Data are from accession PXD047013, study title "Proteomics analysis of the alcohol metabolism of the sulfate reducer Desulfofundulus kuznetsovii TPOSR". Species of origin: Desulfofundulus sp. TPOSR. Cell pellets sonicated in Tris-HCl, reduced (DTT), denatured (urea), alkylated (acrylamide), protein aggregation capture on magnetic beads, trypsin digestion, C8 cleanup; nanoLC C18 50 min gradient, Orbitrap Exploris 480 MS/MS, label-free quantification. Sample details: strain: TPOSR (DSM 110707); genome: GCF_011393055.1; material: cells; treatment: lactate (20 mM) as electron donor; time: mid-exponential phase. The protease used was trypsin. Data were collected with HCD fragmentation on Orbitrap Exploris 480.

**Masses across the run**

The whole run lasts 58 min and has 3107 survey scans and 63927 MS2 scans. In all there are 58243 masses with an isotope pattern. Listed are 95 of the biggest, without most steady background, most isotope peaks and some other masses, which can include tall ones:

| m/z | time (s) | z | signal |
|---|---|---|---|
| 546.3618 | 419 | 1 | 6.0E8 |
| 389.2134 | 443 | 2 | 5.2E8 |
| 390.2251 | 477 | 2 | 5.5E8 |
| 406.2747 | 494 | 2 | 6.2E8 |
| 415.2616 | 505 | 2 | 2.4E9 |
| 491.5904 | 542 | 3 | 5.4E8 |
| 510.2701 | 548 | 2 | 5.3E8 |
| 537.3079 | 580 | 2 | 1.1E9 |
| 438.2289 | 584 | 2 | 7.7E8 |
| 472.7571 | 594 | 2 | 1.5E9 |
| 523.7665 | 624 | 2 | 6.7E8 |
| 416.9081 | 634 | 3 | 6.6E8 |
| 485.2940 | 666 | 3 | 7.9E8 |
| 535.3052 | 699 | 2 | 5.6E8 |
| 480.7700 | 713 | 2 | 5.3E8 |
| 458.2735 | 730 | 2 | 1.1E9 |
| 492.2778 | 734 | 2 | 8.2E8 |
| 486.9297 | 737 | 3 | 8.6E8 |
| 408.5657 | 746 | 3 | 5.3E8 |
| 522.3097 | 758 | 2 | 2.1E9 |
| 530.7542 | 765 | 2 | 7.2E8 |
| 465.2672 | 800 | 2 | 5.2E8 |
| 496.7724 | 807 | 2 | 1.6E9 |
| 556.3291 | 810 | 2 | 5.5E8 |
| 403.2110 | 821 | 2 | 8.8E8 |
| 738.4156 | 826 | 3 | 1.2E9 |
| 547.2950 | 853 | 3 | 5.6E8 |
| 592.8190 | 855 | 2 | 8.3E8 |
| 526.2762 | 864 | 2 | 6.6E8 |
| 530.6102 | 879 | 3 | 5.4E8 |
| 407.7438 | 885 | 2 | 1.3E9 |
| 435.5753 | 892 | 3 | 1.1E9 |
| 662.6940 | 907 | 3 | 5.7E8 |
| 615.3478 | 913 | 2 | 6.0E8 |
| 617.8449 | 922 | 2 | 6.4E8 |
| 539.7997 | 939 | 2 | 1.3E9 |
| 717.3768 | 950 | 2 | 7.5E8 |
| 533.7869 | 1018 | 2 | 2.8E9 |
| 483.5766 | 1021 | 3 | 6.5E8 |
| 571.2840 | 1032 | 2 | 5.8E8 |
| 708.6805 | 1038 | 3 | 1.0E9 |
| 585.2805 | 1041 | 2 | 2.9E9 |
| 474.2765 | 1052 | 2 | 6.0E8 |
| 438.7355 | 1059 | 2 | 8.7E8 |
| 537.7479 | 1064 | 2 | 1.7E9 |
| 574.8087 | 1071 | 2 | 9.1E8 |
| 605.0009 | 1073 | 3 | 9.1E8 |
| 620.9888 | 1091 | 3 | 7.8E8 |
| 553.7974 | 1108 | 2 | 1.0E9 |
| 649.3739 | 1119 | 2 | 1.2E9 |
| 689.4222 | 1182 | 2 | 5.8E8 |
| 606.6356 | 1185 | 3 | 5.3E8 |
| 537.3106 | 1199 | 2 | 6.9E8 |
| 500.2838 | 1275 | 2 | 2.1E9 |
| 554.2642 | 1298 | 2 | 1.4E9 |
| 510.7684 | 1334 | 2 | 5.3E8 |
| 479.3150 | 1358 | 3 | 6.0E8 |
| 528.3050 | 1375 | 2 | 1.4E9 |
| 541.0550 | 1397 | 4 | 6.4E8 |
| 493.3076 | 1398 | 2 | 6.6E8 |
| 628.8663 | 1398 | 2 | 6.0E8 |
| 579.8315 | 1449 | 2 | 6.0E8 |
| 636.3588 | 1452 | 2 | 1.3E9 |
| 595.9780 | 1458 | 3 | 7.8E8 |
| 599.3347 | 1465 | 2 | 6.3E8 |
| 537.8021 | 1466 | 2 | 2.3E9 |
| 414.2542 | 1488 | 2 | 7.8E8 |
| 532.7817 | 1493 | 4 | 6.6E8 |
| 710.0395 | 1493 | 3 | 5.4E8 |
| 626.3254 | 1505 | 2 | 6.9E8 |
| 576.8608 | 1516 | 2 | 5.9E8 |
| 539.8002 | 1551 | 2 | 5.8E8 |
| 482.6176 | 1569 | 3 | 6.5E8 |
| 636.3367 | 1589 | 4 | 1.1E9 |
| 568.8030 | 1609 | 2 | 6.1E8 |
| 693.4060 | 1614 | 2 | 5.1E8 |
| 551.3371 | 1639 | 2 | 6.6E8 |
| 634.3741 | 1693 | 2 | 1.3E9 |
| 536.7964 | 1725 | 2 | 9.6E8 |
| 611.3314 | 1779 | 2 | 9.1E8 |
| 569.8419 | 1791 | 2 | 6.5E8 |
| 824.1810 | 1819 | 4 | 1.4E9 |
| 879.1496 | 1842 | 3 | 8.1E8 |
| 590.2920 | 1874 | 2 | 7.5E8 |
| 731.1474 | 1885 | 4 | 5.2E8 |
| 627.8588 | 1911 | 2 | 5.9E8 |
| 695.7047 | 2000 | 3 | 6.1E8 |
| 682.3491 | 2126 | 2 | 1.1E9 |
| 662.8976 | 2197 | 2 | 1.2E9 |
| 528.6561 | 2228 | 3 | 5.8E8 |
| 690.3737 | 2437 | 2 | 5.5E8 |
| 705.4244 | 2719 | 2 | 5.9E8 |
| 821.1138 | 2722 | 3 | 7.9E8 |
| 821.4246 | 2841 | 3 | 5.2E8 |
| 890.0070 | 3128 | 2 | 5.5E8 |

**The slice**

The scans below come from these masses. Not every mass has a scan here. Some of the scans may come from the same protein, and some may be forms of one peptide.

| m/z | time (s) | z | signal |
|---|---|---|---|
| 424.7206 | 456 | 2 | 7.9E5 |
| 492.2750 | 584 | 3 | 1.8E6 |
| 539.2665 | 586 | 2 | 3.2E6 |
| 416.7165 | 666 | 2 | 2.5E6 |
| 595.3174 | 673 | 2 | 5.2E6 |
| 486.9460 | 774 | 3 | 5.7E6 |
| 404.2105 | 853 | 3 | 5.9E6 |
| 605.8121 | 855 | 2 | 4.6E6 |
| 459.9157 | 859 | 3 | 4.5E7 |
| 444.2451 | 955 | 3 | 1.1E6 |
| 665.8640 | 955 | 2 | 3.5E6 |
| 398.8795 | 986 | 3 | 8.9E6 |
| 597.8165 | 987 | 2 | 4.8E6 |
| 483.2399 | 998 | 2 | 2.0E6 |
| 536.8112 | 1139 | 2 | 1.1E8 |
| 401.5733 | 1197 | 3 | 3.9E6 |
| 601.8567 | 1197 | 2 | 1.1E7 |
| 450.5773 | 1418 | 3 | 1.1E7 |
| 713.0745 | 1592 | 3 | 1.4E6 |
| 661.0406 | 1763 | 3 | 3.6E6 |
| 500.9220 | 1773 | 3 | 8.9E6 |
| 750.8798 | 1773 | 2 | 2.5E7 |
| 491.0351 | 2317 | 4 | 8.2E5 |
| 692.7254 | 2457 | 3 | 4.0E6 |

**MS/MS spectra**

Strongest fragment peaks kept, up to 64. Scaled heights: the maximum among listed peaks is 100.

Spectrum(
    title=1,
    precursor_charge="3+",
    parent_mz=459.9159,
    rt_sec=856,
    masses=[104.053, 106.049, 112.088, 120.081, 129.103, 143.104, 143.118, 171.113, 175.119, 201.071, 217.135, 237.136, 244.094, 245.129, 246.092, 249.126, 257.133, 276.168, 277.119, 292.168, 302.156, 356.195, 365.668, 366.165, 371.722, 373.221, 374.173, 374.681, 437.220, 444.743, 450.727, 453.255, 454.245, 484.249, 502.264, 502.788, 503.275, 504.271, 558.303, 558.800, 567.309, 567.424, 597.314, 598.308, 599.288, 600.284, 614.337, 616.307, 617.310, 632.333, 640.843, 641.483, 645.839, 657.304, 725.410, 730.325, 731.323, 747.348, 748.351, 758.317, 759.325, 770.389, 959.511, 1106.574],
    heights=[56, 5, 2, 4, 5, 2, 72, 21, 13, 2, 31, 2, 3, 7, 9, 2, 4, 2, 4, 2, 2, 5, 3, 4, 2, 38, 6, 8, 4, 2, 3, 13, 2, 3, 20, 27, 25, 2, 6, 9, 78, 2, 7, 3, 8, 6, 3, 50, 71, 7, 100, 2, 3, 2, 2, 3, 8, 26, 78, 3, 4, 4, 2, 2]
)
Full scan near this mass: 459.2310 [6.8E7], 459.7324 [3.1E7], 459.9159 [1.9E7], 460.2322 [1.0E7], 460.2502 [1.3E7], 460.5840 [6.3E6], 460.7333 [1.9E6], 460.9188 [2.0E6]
First choice: PFEVYKPRGER
Estimated confidence: high
Competing matches: none close
Peak assignments: 175.119 = y1 +R, 614.337 = y5, 371.722 = y6^2 +K, 453.255 = y7^2 +Y, 502.788 = y8^2 +V, 567.309 = y9^2 +E, 640.843 = y10^2 +F, 245.129 = b2 +PF, 374.173 = b3 +E, 597.314 = y5-NH3, 725.410 = y6-NH3, 444.743 = y7-NH3^2, 558.303 = y9-H2O^2, 558.800 = y9-NH3^2, 632.333 = y10-NH3^2, 217.135 = a2, 112.088 = imm. R-NH3, 120.081 = imm. F
Another precursor seems to contribute: GLMNEPTR [z=2] - 171.113 = b2, 276.168 = y2, 302.156 = b3, 373.221 = y3, 502.264 = y4, 616.307 = y5, 747.348 = y6

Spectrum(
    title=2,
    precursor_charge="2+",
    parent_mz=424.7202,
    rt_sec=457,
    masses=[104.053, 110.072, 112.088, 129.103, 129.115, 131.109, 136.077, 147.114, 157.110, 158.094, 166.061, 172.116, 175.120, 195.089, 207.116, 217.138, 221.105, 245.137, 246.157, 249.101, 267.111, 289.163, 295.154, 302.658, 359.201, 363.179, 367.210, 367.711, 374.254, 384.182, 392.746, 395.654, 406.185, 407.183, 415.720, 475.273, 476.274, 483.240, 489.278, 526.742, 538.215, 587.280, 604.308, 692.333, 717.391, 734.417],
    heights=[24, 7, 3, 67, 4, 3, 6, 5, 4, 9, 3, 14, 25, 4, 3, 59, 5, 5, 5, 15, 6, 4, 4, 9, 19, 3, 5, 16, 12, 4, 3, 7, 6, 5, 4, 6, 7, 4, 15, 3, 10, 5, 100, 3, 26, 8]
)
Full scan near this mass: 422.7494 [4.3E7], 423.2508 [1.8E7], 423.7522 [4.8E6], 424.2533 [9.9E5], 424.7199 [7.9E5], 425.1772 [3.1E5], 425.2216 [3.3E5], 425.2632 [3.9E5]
First choice: MIDDKAR
Estimated confidence: high
Competing matches: none close
Peak assignments: 175.120 = y1 +R, 246.157 = y2 +A, 374.254 = y3 +K, 489.278 = y4 +D, 604.308 = y5 +D, 302.658 = y5^2, 717.391 = y6 +I, 359.201 = y6^2, 245.137 = b2 +MI, 157.110 = y1-H2O, 158.094 = y1-NH3, 587.280 = y5-NH3, 217.138 = a2, 415.720 = p-H2O^2, 104.053 = imm. M, 112.088 = imm. R-NH3, 129.115 = imm. R

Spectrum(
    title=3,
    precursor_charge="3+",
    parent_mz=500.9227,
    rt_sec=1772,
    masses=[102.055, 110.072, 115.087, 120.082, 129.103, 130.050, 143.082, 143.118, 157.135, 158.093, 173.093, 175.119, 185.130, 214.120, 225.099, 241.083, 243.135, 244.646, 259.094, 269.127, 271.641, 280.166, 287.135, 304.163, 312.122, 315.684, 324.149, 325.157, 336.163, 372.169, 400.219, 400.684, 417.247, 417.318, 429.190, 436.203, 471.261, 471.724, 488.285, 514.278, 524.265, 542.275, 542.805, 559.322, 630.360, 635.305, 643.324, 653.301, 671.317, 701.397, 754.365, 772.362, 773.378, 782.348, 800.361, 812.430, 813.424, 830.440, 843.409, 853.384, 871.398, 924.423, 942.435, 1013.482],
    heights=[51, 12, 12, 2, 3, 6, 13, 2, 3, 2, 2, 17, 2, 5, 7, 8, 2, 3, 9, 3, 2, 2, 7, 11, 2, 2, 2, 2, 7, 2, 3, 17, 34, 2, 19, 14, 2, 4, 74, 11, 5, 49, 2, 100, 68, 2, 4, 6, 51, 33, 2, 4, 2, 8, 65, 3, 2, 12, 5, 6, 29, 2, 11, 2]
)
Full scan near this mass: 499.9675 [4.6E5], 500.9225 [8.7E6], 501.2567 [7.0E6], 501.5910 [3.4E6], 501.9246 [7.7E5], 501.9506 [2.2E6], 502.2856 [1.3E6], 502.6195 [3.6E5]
First choice: [Gln->pyro-Glu]-QLAM[Oxidation]EVEALREGR
Estimated confidence: fairly high
Competing matches: none close
Peak assignments: 175.119 = y1 +R, 630.360 = y5, 315.684 = y5^2, 701.397 = y6 +A, 830.440 = y7 +E, 671.317 = b6, 800.361 = b7 +E, 871.398 = b8 +A, 635.305 = b11^2 +LRE, 158.093 = y1-NH3, 812.430 = y7-H2O, 813.424 = y7-NH3, 653.301 = b6-H2O, 782.348 = b7-H2O, 853.384 = b8-H2O, 102.055 = imm. E

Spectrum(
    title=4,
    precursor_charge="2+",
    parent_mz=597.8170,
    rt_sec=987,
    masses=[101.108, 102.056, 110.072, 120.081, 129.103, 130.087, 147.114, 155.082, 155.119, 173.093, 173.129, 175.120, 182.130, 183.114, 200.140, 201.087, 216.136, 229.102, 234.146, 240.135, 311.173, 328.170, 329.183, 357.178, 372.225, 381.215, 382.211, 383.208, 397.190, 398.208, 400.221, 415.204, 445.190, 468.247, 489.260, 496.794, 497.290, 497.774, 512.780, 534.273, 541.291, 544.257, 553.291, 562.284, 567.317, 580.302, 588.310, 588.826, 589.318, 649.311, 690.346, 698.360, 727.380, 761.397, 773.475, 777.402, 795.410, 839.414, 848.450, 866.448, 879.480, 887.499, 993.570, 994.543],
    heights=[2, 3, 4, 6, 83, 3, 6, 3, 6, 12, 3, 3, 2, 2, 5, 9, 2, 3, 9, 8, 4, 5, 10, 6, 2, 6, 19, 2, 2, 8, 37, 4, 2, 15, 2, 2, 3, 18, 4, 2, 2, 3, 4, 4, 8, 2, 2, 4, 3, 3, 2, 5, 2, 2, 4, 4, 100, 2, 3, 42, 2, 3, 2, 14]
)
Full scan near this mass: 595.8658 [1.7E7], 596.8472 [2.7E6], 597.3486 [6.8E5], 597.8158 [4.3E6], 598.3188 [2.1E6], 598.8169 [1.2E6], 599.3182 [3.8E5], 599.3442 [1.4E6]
First choice: AEKAPMVSFSK
Estimated confidence: high
Competing matches: none close
Peak assignments: 147.114 = y1 +K, 234.146 = y2 +S, 381.215 = y3 +F, 468.247 = y4 +S, 567.317 = y5 +V, 698.360 = y6 +M, 795.410 = y7 +P, 398.208 = y7^2, 866.448 = y8 +A, 994.543 = y9 +K, 497.774 = y9^2, 201.087 = b2 +AE, 329.183 = b3 +K, 400.221 = b4 +A, 727.380 = b7 +PMV, 129.103 = y1-H2O, 130.087 = y1-NH3, 216.136 = y2-H2O, 777.402 = y7-H2O, 489.260 = y9-NH3^2, 553.291 = y10-H2O^2, 311.173 = b3-H2O, 382.211 = b4-H2O, 240.135 = b5-H2O^2, 173.093 = a2, 372.225 = a4, 200.140 = internal-KA, 229.102 = internal-PM, 328.170 = internal-PMV, 415.204 = internal-PMVS, 101.108 = imm. K, 102.056 = imm. E, 120.081 = imm. F

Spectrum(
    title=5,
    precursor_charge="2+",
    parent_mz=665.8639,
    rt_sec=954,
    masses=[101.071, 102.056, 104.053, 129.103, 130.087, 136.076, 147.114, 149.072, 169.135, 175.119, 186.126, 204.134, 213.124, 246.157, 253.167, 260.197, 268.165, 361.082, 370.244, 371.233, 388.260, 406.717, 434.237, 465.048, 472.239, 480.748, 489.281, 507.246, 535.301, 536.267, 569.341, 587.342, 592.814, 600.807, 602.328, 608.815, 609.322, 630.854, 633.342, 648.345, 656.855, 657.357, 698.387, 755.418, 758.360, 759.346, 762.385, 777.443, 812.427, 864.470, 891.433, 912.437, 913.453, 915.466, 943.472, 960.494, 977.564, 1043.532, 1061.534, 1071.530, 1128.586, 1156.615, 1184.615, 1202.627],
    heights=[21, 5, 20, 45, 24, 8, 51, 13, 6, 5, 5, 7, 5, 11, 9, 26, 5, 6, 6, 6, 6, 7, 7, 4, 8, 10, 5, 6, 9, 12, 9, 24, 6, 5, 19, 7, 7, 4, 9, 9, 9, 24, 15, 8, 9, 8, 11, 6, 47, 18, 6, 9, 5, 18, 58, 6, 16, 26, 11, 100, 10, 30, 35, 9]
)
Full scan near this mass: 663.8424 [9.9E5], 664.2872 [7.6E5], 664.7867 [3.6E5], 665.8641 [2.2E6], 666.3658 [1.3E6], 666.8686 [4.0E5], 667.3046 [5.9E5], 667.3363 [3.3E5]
First choice: IRAVEEGGMQIK
Estimated confidence: high
Competing matches: none close
Peak assignments: 147.114 = y1 +K, 260.197 = y2 +I, 388.260 = y3 +Q, 633.342 = y6 +GGM, 762.385 = y7 +E, 891.433 = y8 +E, 1061.534 = y10 +AV, 609.322 = y11^2 +R, 569.341 = b5, 698.387 = b6 +E, 812.427 = b8 +GG, 406.717 = b8^2, 943.472 = b9 +M, 472.239 = b9^2, 1071.530 = b10 +Q, 536.267 = b10^2, 1184.615 = b11 +I, 592.814 = b11^2, 129.103 = y1-H2O, 130.087 = y1-NH3, 370.244 = y3-H2O, 371.233 = y3-NH3, 1043.532 = y10-H2O, 600.807 = y11-NH3^2, 253.167 = b2-NH3, 1156.615 = a11, 656.855 = p-H2O^2, 657.357 = p-NH3^2, 101.071 = imm. Q, 102.056 = imm. E, 104.053 = imm. M

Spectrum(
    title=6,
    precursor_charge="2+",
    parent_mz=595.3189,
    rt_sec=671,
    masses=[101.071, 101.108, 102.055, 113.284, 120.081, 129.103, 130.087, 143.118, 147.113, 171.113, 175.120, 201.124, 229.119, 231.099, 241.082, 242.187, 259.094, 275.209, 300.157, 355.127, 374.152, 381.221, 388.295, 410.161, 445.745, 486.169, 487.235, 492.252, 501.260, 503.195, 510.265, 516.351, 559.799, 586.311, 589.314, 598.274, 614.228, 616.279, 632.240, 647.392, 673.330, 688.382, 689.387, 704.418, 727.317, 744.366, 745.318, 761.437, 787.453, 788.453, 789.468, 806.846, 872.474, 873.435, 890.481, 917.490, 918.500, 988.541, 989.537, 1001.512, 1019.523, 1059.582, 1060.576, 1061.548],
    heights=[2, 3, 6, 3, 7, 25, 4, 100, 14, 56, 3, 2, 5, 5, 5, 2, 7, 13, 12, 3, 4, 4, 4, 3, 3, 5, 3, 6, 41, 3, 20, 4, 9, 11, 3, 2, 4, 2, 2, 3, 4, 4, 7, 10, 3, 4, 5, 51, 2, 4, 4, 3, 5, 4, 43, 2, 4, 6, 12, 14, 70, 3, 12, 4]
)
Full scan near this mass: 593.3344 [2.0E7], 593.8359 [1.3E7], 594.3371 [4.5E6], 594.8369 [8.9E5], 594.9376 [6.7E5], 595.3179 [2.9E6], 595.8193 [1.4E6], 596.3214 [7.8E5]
First choice: AVEEGGMQIKK
Estimated confidence: high
Competing matches: none close
Peak assignments: 147.113 = y1 +K, 275.209 = y2 +K, 388.295 = y3 +I, 516.351 = y4 +Q, 647.392 = y5 +M, 704.418 = y6 +G, 761.437 = y7 +G, 381.221 = y7^2, 890.481 = y8 +E, 445.745 = y8^2, 1019.523 = y9 +E, 510.265 = y9^2, 559.799 = y10^2 +V, 171.113 = b2 +AV, 300.157 = b3 +E, 129.103 = y1-H2O, 130.087 = y1-NH3, 872.474 = y8-H2O, 1001.512 = y9-H2O, 501.260 = y9-H2O^2, 143.118 = a2, 586.311 = p-H2O^2, 201.124 = internal-VE-CO, 229.119 = internal-VE, 231.099 = internal-EE-CO, 241.082 = internal-EE-H2O, 242.187 = internal-IK, 259.094 = internal-EE, 374.152 = internal-GGMQ, 101.071 = imm. Q, 101.108 = imm. K, 102.055 = imm. E

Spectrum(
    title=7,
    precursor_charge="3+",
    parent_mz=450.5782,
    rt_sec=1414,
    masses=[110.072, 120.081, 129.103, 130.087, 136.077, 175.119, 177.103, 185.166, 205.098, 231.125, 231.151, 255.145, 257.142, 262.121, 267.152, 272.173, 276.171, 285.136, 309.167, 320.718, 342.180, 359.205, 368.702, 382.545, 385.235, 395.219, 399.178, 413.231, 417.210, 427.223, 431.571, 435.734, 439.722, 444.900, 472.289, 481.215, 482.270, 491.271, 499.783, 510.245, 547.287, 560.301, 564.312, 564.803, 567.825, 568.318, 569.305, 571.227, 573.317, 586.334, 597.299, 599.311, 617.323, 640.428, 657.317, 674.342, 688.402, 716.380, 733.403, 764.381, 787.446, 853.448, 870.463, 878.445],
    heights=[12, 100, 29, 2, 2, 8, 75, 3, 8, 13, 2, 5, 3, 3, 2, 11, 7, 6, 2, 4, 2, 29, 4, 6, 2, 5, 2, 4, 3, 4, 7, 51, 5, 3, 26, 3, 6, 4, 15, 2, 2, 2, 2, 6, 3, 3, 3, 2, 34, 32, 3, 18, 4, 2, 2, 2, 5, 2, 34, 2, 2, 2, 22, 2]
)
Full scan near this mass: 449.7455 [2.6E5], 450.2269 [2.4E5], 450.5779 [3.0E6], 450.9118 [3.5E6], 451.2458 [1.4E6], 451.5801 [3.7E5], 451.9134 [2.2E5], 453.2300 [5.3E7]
First choice: GFFKHFNISPR
Estimated confidence: high
Competing matches: none close
Peak assignments: 175.119 = y1 +R, 272.173 = y2 +P, 359.205 = y3 +S, 472.289 = y4 +I, 586.334 = y5 +N, 733.403 = y6 +F, 870.463 = y7 +H, 435.734 = y7^2, 499.783 = y8^2 +K, 573.317 = y9^2 +F, 382.545 = y9^3, 431.571 = y10^3 +F, 205.098 = b2 +GF, 617.323 = b5 +FKH, 309.167 = b5^2, 439.722 = b7^2 +FN, 255.145 = y2-NH3, 342.180 = y3-NH3, 568.318 = y5-H2O, 569.305 = y5-NH3, 716.380 = y6-NH3, 427.223 = y7-NH3^2, 491.271 = y8-NH3^2, 564.312 = y9-H2O^2, 564.803 = y9-NH3^2, 599.311 = b5-H2O, 177.103 = a2, 444.900 = p-NH3^3, 257.142 = internal-HF-CO, 262.121 = internal-FN, 276.171 = internal-FK, 285.136 = internal-HF, 399.178 = internal-HFN, 413.231 = internal-FKH, 560.301 = internal-FFKH, 110.072 = imm. H, 120.081 = imm. F

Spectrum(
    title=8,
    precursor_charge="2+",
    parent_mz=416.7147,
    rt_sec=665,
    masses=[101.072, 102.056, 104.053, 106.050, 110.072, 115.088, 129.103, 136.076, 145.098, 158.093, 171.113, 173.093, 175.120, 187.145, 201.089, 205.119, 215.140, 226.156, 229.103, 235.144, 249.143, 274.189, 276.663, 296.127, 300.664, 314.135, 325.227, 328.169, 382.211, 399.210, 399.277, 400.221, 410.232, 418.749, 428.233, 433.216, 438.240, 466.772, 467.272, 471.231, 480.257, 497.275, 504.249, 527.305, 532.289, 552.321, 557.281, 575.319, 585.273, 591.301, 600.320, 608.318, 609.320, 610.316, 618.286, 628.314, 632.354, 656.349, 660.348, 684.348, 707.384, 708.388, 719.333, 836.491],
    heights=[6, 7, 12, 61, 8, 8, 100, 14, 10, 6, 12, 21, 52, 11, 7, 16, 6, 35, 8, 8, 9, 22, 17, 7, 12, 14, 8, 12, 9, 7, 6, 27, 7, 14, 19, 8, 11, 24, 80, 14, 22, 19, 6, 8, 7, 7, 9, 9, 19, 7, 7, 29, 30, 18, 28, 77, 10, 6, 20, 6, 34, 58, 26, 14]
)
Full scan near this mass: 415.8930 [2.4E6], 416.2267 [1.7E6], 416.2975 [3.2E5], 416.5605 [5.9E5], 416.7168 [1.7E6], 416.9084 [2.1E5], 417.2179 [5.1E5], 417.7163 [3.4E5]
Relative to scan 4, the neutral mass is about 362.20 Da lighter. Recurring here: that scan's b2 and b4. Moved by the same mass: scan 4's y5 to 205.119 (y2 here), y7 to 433.216 (y4 here), y8 to 504.249 (y5 here), y9 to 632.354 (y6 here).
First choice: AEKAPMVS
Estimated confidence: fairly high
Competing matches: none close
Peak assignments: 106.050 = y1 +S, 205.119 = y2 +V, 433.216 = y4 +PM, 504.249 = y5 +A, 632.354 = y6 +K, 201.089 = b2 +AE, 400.221 = b4 +KA, 497.275 = b5 +P, 249.143 = b5^2, 628.314 = b6 +M, 382.211 = b4-H2O, 480.257 = b5-NH3, 610.316 = b6-H2O, 173.093 = a2, 600.320 = a6, 328.169 = internal-PMV, 399.210 = internal-APMV, 428.233 = internal-KAPM, 102.056 = imm. E, 104.053 = imm. M

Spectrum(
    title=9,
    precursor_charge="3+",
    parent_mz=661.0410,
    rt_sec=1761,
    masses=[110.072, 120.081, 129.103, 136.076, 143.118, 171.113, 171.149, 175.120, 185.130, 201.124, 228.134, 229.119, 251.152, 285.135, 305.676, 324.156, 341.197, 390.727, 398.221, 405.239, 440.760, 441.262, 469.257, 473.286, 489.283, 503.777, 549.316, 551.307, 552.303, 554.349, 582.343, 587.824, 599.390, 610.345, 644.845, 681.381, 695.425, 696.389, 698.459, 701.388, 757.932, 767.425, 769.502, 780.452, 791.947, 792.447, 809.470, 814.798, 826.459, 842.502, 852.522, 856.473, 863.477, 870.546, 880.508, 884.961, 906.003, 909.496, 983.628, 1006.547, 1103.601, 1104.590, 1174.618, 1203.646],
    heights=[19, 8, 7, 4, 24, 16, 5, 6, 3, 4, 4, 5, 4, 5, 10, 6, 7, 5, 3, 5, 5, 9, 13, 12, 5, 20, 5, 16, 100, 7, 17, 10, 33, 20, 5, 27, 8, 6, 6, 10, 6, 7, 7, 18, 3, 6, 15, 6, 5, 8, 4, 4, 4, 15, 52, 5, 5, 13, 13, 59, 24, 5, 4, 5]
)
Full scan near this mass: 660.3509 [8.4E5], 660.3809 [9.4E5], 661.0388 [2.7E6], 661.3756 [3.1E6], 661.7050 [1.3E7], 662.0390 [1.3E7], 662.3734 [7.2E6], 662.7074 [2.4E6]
First choice: AVVEENENILTAVPGIGKK
Estimated confidence: fairly high
Competing matches: none close
Peak assignments: 599.390 = y6, 698.459 = y7 +V, 769.502 = y8 +A, 870.546 = y9 +T, 983.628 = y10 +L, 791.947 = y15^2, 856.473 = y16^2 +E, 906.003 = y17^2 +V, 171.113 = b2 +AV, 129.103 = y1-H2O, 909.496 = b18-NH3^2, 143.118 = a2
Another precursor seems to contribute: LAFHLLNAPPEVAHNLAR [z=3] - 175.120 = y1, 185.130 = b2, 469.257 = b4, 473.286 = y4, 582.343 = b5, 610.345 = y5, 681.381 = y6, 695.425 = b6, 780.452 = y7, 809.470 = b7, 880.508 = b8, 1006.547 = y9, 1103.601 = y10

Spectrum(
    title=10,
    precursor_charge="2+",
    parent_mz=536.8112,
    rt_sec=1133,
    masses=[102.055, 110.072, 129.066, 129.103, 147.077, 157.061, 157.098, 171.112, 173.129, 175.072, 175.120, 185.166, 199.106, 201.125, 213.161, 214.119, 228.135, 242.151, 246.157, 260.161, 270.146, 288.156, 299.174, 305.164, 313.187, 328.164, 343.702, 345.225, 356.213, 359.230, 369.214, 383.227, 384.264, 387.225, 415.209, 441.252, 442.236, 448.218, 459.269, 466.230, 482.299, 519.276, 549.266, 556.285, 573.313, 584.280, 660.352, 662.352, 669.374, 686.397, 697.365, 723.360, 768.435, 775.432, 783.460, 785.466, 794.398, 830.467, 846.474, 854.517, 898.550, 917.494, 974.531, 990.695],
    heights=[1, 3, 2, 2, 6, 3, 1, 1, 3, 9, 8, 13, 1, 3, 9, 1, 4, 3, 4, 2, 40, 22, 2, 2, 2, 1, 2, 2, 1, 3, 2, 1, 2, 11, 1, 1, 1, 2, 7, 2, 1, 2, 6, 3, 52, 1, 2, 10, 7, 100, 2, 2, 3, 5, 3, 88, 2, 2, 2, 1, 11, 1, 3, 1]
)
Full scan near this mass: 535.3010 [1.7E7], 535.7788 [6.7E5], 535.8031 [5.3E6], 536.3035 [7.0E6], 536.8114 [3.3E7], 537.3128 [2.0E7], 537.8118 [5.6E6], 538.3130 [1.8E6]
First choice: SSIVLNNVAR
Estimated confidence: high
Competing matches: none close
Peak assignments: 175.120 = y1 +R, 246.157 = y2 +A, 345.225 = y3 +V, 459.269 = y4 +N, 573.313 = y5 +N, 686.397 = y6 +L, 343.702 = y6^2, 785.466 = y7 +V, 898.550 = y8 +I, 175.072 = b2 +SS, 288.156 = b3 +I, 387.225 = b4 +V, 556.285 = y5-NH3, 669.374 = y6-NH3, 768.435 = y7-NH3, 157.061 = b2-H2O, 270.146 = b3-H2O, 369.214 = b4-H2O, 482.299 = b5-H2O, 147.077 = a2, 260.161 = a3, 359.230 = a4, 171.112 = internal-VA, 173.129 = internal-SI-CO, 185.166 = internal-IV-CO, 201.125 = internal-SI, 213.161 = internal-IV, 214.119 = internal-NV, 328.164 = internal-NNV
Another precursor seems to contribute: VGAAILTSEGR [z=2] - 157.098 = b2, 228.135 = b3, 299.174 = b4, 448.218 = y4, 549.266 = y5, 662.352 = y6, 775.432 = y7, 846.474 = y8, 974.531 = y10

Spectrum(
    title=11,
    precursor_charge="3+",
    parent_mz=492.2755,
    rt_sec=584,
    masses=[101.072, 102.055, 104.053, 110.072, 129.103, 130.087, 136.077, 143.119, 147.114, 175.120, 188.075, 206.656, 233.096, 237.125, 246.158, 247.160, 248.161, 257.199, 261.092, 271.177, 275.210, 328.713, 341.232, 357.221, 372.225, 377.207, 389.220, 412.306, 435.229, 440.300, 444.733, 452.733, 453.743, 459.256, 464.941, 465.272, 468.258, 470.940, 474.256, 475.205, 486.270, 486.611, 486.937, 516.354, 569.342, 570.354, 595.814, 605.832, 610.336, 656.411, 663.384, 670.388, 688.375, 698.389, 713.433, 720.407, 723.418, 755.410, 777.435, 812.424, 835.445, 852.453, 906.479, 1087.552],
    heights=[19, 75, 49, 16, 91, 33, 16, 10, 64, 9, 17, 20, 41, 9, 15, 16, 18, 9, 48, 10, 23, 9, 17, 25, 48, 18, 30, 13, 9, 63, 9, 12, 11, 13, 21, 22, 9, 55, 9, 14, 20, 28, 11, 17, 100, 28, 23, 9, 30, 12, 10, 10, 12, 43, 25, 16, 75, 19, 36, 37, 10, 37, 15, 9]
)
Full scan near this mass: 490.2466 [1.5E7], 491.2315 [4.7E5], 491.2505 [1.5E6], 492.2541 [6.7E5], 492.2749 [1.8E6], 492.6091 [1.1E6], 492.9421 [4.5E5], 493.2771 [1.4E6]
Relative to scan 5, the neutral mass is about 144.09 Da heavier. The peaks in common include scan 5's b5, b6, b8 and y1. Shifted by that mass: that scan's y6 to 777.435 (y7 here), y7 to 906.479 (y8 here).
First choice: IRAVEEGGM[Oxidation]QIKK
Estimated confidence: high
Competing matches: none close
Peak assignments: 147.114 = y1 +K, 275.210 = y2 +K, 516.354 = y4 +QI, 663.384 = y5 +M[Oxidation], 720.407 = y6 +G, 777.435 = y7 +G, 389.220 = y7^2, 906.479 = y8 +E, 453.743 = y8^2, 341.232 = b3 +IRA, 440.300 = b4 +V, 569.342 = b5 +E, 698.389 = b6 +E, 755.410 = b7 +G, 812.424 = b8 +G, 129.103 = y1-H2O, 130.087 = y1-NH3, 257.199 = y2-H2O, 656.411 = y6-CH4SO, 713.433 = y7-CH4SO, 357.221 = y7-CH4SO^2, 444.733 = y8-H2O^2, 412.306 = a4, 670.388 = a6, 470.940 = p-CH4SO^3, 486.270 = p-H2O^3, 101.072 = imm. Q, 102.055 = imm. E, 104.053 = imm. M

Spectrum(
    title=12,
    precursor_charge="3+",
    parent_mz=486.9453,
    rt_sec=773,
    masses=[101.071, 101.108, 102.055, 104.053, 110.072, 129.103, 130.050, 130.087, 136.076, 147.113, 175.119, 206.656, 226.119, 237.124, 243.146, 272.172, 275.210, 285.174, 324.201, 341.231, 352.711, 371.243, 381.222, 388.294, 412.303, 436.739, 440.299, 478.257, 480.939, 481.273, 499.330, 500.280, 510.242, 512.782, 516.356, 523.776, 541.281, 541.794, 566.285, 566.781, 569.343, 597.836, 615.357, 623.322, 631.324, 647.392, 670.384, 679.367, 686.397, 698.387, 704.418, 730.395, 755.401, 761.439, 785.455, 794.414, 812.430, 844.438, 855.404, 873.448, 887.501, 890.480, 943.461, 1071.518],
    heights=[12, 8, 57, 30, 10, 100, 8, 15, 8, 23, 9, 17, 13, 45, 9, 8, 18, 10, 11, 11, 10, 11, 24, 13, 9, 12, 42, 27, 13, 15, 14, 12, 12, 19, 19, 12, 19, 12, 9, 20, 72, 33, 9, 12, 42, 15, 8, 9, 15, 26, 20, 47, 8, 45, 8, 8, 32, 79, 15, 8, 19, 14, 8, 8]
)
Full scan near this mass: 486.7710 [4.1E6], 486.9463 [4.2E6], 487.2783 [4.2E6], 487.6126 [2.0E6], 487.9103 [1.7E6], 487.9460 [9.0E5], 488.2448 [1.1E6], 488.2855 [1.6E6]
Relative to scan 11, this peptide measures about 15.99 Da lighter. Shared peaks include scan 11's b4, b5, b6, b7, b8, y1, y2 and y4. Shifted by that mass, divided by the ion's charge: scan 11's y5 to 647.392, y6 to 704.418, y7 to 761.439, y7^2 to 381.222, y8 to 890.480.
First choice: IRAVEEGGMQIKK
Estimated confidence: high
Competing matches: none close
Peak assignments: 147.113 = y1 +K, 275.210 = y2 +K, 388.294 = y3 +I, 516.356 = y4 +Q, 647.392 = y5 +M, 324.201 = y5^2, 704.418 = y6 +G, 352.711 = y6^2, 761.439 = y7 +G, 381.222 = y7^2, 890.480 = y8 +E, 341.231 = b3 +IRA, 440.299 = b4 +V, 569.343 = b5 +E, 285.174 = b5^2, 698.387 = b6 +E, 755.401 = b7 +G, 812.430 = b8 +G, 943.461 = b9 +M, 1071.518 = b10 +Q, 129.103 = y1-H2O, 130.087 = y1-NH3, 499.330 = y4-NH3, 873.448 = y8-NH3, 436.739 = y8-H2O^2, 794.414 = b8-H2O, 412.303 = a4, 480.939 = p-H2O^3, 481.273 = p-NH3^3, 101.071 = imm. Q, 101.108 = imm. K, 102.055 = imm. E, 104.053 = imm. M

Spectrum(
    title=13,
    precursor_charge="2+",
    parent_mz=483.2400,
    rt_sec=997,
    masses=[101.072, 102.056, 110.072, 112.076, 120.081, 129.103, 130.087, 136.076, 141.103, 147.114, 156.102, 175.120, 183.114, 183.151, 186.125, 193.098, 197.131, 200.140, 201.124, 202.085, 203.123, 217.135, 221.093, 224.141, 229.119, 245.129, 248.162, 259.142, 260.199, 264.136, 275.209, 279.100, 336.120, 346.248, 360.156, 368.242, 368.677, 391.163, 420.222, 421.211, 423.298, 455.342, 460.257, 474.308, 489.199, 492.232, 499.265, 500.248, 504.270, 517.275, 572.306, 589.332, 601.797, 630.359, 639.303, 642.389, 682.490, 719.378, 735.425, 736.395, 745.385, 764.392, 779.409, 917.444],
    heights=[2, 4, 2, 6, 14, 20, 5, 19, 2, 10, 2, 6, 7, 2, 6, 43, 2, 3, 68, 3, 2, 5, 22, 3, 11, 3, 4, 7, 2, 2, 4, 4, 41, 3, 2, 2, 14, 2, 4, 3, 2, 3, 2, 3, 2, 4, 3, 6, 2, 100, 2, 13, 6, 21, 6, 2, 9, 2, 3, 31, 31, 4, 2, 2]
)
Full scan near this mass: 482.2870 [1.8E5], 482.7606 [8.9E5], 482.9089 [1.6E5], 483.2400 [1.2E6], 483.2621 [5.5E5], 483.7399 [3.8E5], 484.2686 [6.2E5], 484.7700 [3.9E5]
First choice: GYDLPSSAR
Estimated confidence: high
Competing matches: none close
Peak assignments: 175.120 = y1 +R, 420.222 = y4 +SSA, 517.275 = y5 +P, 259.142 = y5^2, 630.359 = y6 +L, 745.385 = y7 +D, 221.093 = b2 +GY, 336.120 = b3 +D, 499.265 = y5-H2O, 500.248 = y5-NH3, 193.098 = a2, 201.124 = internal-DL-CO, 229.119 = internal-DL, 279.100 = internal-YD, 136.076 = imm. Y

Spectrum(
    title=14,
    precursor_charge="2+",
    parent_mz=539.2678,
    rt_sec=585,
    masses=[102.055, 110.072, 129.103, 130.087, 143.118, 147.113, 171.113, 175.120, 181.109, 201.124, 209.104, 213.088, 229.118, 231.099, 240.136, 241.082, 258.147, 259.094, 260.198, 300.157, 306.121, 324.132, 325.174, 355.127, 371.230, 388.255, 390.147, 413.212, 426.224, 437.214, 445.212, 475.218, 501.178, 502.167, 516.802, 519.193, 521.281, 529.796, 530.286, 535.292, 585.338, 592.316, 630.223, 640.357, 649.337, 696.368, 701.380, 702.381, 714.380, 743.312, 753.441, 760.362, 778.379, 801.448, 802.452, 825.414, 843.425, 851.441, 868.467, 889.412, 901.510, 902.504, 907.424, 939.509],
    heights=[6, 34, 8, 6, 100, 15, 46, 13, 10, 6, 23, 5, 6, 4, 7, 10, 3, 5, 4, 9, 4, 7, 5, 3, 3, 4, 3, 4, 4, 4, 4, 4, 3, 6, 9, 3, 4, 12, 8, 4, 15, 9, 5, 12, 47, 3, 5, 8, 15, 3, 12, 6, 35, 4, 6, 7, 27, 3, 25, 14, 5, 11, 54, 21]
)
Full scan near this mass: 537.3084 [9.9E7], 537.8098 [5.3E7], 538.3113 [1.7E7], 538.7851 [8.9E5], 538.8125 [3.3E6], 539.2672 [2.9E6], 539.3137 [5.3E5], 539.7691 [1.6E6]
Relative to scan 6, the neutral mass is about 112.10 Da lighter. Shared peaks include scan 6's b2, b3 and y1. Shifted by that mass, divided by the ion's charge: scan 6's y5 to 535.292 (y4 here), y6 to 592.316 (y5 here), y7 to 649.337 (y6 here), y7^2 to 325.174 (y6^2 here), y8 to 778.379 (y7 here).
First choice: AVEEGGM[Oxidation]QIK
Estimated confidence: high
Competing matches: none close
Peak assignments: 147.113 = y1 +K, 260.198 = y2 +I, 388.255 = y3 +Q, 535.292 = y4 +M[Oxidation], 592.316 = y5 +G, 649.337 = y6 +G, 325.174 = y6^2, 778.379 = y7 +E, 907.424 = y8 +E, 171.113 = b2 +AV, 300.157 = b3 +E, 129.103 = y1-H2O, 130.087 = y1-NH3, 371.230 = y3-NH3, 585.338 = y6-CH4SO, 714.380 = y7-CH4SO, 760.362 = y7-H2O, 843.425 = y8-CH4SO, 889.412 = y8-H2O, 445.212 = y8-H2O^2, 143.118 = a2, 201.124 = internal-VE-CO, 229.118 = internal-VE, 231.099 = internal-EE-CO, 241.082 = internal-EE-H2O, 259.094 = internal-EE, 390.147 = internal-GGM[Oxidation]Q, 102.055 = imm. E

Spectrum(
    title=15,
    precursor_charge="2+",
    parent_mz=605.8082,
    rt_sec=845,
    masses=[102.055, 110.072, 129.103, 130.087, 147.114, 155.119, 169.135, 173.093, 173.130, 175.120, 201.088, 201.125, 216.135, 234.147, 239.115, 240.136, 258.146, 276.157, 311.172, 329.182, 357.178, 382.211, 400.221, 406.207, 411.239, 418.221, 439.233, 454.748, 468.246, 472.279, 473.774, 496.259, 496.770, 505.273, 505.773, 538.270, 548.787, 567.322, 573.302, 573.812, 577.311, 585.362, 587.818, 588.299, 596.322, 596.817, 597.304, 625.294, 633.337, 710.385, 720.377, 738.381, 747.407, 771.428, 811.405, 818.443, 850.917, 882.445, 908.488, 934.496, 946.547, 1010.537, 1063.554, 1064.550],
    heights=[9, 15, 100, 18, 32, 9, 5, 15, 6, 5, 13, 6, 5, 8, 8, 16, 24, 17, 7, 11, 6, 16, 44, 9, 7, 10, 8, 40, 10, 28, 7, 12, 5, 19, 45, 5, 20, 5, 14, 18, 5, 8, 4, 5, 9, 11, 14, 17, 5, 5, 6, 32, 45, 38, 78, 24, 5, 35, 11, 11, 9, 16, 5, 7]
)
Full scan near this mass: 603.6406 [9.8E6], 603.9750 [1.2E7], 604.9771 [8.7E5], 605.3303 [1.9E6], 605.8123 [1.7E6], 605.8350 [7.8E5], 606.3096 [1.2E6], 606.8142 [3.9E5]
Relative to scan 4, the neutral mass is about 15.98 Da heavier. The peaks in common include that scan's b2, b3, b4, y1, y2, y4 and y5. Moved by the same mass, divided by the ion's charge: scan 4's y7 to 811.405, y7^2 to 406.207, y8 to 882.445, y9 to 1010.537, y9^2 to 505.773.
First choice: AEKAPM[Oxidation]VSFSK
Estimated confidence: fairly high
Competing matches: none close
Peak assignments: 147.114 = y1 +K, 234.147 = y2 +S, 468.246 = y4 +SF, 567.322 = y5 +V, 811.405 = y7 +PM[Oxidation], 406.207 = y7^2, 882.445 = y8 +A, 1010.537 = y9 +K, 505.773 = y9^2, 201.088 = b2 +AE, 329.182 = b3 +K, 400.221 = b4 +A, 129.103 = y1-H2O, 130.087 = y1-NH3, 216.135 = y2-H2O, 747.407 = y7-CH4SO, 818.443 = y8-CH4SO, 946.547 = y9-CH4SO, 473.774 = y9-CH4SO^2, 496.770 = y9-H2O^2, 311.172 = b3-H2O, 382.211 = b4-H2O, 240.136 = b5-H2O^2, 173.093 = a2, 573.812 = p-CH4SO^2, 597.304 = p-NH3^2, 102.055 = imm. E

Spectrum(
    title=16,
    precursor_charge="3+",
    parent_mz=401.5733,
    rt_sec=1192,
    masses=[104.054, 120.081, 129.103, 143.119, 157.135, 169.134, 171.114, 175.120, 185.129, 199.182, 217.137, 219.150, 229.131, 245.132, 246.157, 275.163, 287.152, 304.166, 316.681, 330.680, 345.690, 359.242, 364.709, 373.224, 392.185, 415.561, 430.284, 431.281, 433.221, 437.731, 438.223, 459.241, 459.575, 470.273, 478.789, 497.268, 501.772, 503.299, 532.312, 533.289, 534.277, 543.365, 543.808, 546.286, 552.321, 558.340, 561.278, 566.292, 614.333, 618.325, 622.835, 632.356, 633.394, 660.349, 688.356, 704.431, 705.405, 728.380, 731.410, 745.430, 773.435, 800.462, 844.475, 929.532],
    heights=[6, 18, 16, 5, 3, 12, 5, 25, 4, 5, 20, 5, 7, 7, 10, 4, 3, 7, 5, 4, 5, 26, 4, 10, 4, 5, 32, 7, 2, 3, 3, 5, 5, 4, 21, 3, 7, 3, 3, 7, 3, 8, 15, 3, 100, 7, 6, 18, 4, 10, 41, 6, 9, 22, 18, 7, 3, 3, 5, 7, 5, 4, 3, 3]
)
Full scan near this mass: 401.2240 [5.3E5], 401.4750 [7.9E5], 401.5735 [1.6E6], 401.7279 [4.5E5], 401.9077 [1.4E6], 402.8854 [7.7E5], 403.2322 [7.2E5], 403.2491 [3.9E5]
First choice: VFREQLALAR
Estimated confidence: high
Competing matches: none close
Peak assignments: 175.120 = y1 +R, 246.157 = y2 +A, 359.242 = y3 +L, 430.284 = y4 +A, 543.365 = y5 +L, 800.462 = y7 +EQ, 478.789 = y8^2 +R, 552.321 = y9^2 +F, 660.349 = b5, 330.680 = b5^2, 773.435 = b6 +L, 844.475 = b7 +A, 543.808 = y9-NH3^2, 229.131 = b2-H2O, 470.273 = b8-H2O^2, 219.150 = a2, 632.356 = a5, 157.135 = internal-LA-CO, 185.129 = internal-LA, 433.221 = internal-FRE, 561.278 = internal-FREQ, 120.081 = imm. F

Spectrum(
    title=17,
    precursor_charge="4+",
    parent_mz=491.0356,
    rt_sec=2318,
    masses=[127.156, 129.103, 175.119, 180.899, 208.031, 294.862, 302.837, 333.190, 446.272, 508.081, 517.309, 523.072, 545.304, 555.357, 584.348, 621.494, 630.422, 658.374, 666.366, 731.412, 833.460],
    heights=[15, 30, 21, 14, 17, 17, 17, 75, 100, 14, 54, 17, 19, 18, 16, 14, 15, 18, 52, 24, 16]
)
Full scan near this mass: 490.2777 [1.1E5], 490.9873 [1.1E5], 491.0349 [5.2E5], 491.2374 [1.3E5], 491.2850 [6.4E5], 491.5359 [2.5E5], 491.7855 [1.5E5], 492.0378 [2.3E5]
First choice: none found

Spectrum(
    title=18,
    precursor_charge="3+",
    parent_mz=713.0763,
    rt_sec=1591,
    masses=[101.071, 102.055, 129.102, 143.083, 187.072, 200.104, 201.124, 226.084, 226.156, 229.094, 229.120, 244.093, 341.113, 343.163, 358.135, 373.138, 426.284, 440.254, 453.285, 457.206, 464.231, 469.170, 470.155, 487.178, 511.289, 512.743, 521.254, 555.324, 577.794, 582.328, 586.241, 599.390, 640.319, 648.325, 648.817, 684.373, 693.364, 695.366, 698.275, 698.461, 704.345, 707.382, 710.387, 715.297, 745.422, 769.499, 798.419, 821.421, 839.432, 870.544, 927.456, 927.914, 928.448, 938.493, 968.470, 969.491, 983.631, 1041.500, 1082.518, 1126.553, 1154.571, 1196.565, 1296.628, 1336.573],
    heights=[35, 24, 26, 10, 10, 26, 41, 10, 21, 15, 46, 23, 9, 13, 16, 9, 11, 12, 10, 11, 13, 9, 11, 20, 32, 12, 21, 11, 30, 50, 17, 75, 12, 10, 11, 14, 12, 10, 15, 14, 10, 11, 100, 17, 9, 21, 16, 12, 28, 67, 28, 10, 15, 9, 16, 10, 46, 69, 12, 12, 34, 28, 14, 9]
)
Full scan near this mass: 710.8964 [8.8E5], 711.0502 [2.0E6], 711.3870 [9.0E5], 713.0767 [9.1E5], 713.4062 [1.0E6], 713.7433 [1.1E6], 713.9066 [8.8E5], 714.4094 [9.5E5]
Compared with scan 9, this peptide measures about 156.11 Da heavier. Recurring here: scan 9's y6, y7, y8, y9 and y10.
First choice: RAVVEENENILTAVPGIGKK
Estimated confidence: high
Competing matches: none close
Peak assignments: 599.390 = y6, 698.461 = y7 +V, 769.499 = y8 +A, 870.544 = y9 +T, 983.631 = y10 +L, 426.284 = b4, 555.324 = b5 +E, 684.373 = b6 +E, 798.419 = b7 +N, 927.456 = b8 +E, 464.231 = b8^2, 1041.500 = b9 +N, 521.254 = b9^2, 1154.571 = b10 +I, 577.794 = b10^2, 129.102 = y1-H2O, 512.743 = b9-NH3^2, 358.135 = internal-NEN, 373.138 = internal-EEN, 453.285 = internal-PGIGK, 487.178 = internal-ENEN, 102.055 = imm. E

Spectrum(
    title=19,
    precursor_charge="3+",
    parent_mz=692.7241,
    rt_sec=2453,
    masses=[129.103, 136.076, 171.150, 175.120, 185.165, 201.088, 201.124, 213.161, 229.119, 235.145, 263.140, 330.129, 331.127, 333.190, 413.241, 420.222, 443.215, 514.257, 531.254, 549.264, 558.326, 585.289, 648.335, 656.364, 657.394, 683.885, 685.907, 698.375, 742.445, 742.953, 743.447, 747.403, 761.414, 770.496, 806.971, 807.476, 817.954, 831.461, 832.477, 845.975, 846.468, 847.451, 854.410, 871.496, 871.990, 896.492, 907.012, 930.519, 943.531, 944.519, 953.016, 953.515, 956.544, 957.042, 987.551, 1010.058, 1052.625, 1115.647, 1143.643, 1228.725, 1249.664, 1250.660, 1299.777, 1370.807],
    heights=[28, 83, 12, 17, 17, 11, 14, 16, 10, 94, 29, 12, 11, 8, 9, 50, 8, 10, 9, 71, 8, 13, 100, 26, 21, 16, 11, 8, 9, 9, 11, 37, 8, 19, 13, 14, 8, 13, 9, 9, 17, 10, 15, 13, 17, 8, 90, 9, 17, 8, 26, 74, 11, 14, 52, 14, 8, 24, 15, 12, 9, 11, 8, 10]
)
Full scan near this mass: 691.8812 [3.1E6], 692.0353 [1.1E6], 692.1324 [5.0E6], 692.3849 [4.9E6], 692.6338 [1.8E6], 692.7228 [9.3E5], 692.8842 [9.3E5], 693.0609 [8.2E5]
First choice: YVAEEIAALKGVTLEELAR as its M+1 isotope
Estimated confidence: high
Competing matches: none close
Peak assignments: 175.120 = y1 +R, 831.461 = y7, 987.551 = y9 +GV, 1115.647 = y10 +K, 558.326 = y10^2, 1228.725 = y11 +L, 1299.777 = y12 +A, 1370.807 = y13 +A, 685.907 = y13^2, 742.445 = y14^2 +I, 806.971 = y15^2 +E, 871.496 = y16^2 +E, 907.012 = y17^2 +A, 956.544 = y18^2 +V, 263.140 = b2 +YV, 235.145 = a2, 330.129 = internal-AEE, 443.215 = internal-AEEI, 136.076 = imm. Y, 742.953 = y14^2+i, 807.476 = y15^2+i, 871.990 = y16^2+i, 957.042 = y18^2+i

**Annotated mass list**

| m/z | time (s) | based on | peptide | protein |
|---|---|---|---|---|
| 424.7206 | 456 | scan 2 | MIDDKAR | histidine kinase (A0A1M6EAU4) |
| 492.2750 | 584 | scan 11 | IRAVEEGGM[Oxidation]QIKK | Uncharacterized protein (A0A1M6KQQ0) |
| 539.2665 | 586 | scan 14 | AVEEGGM[Oxidation]QIK | Uncharacterized protein (A0A1M6KQQ0) |
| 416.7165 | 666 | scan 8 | AEKAPMVS | Uncharacterized protein (A0A1M6KQQ0) |
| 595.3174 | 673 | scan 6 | AVEEGGMQIKK | Uncharacterized protein (A0A1M6KQQ0) |
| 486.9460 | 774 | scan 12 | IRAVEEGGMQIKK | Uncharacterized protein (A0A1M6KQQ0) |
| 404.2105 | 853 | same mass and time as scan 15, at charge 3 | AEKAPM[Oxidation]VSFSK | Uncharacterized protein (A0A1M6KQQ0) |
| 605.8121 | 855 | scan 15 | AEKAPM[Oxidation]VSFSK | Uncharacterized protein (A0A1M6KQQ0) |
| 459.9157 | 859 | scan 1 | PFEVYKPRGER | Uncharacterized protein (A0A1M6KQQ0) |
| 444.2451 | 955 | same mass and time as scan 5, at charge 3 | IRAVEEGGMQIK | Uncharacterized protein (A0A1M6KQQ0) |
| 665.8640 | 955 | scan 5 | IRAVEEGGMQIK | Uncharacterized protein (A0A1M6KQQ0) |
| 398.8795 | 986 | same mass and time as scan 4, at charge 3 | AEKAPMVSFSK | Uncharacterized protein (A0A1M6KQQ0) |
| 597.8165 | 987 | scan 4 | AEKAPMVSFSK | Uncharacterized protein (A0A1M6KQQ0) |
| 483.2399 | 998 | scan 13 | GYDLPSSAR | TatD DNase family protein (A0A1M6HVH7) |
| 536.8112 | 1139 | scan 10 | SSIVLNNVAR | Uncharacterized protein (A0A1M6KQQ0) |
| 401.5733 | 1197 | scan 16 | VFREQLALAR | TatD DNase family protein (A0A1M6HVH7) |
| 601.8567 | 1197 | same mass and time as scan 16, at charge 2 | VFREQLALAR | TatD DNase family protein (A0A1M6HVH7) |
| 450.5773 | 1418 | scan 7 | GFFKHFNISPR | Uncharacterized protein (A0A1M6KQQ0) |
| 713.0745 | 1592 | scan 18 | RAVVEENENILTAVPGIGKK | ruvA |
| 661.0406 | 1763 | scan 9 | AVVEENENILTAVPGIGKK | ruvA |
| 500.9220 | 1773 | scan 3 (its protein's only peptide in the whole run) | [Gln->pyro-Glu]-QLAM[Oxidation]EVEALREGR | DNA-binding transcriptional regulator NtrC (A0A1M6CAM6) (rests on one peptide) |
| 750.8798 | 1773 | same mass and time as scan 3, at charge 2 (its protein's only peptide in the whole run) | [Gln->pyro-Glu]-QLAM[Oxidation]EVEALREGR | DNA-binding transcriptional regulator NtrC (A0A1M6CAM6) (rests on one peptide) |
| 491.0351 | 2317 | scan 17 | no label | - |
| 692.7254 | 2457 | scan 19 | YVAEEIAALKGVTLEELAR as its M+1 isotope | TatD DNase family protein (A0A1M6HVH7) |

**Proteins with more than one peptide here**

- Scans 1, 4, 5, 6, 7, 8, 10, 11, 12, 14 and 15: 9 peptides of Uncharacterized protein (SAMN02745219_02948, A0A1M6KQQ0, Desulfofundulus thermosubterraneus). These scans cover residues 2-33, 54-66 and 73-83 of its 108 residues.
- Scans 9 and 18: 2 peptides of Holliday junction branch migration complex subunit RuvA (ruvA, A0A1M6H725, Desulfofundulus thermosubterraneus). These scans cover residues 100-119 of its 204 residues.
- Scans 13, 16 and 19: 3 peptides of TatD DNase family protein (SAMN02745219_02115, A0A1M6HVH7, Desulfofundulus thermosubterraneus). These scans cover residues 39-47, 112-121 and 226-244 of its 277 residues.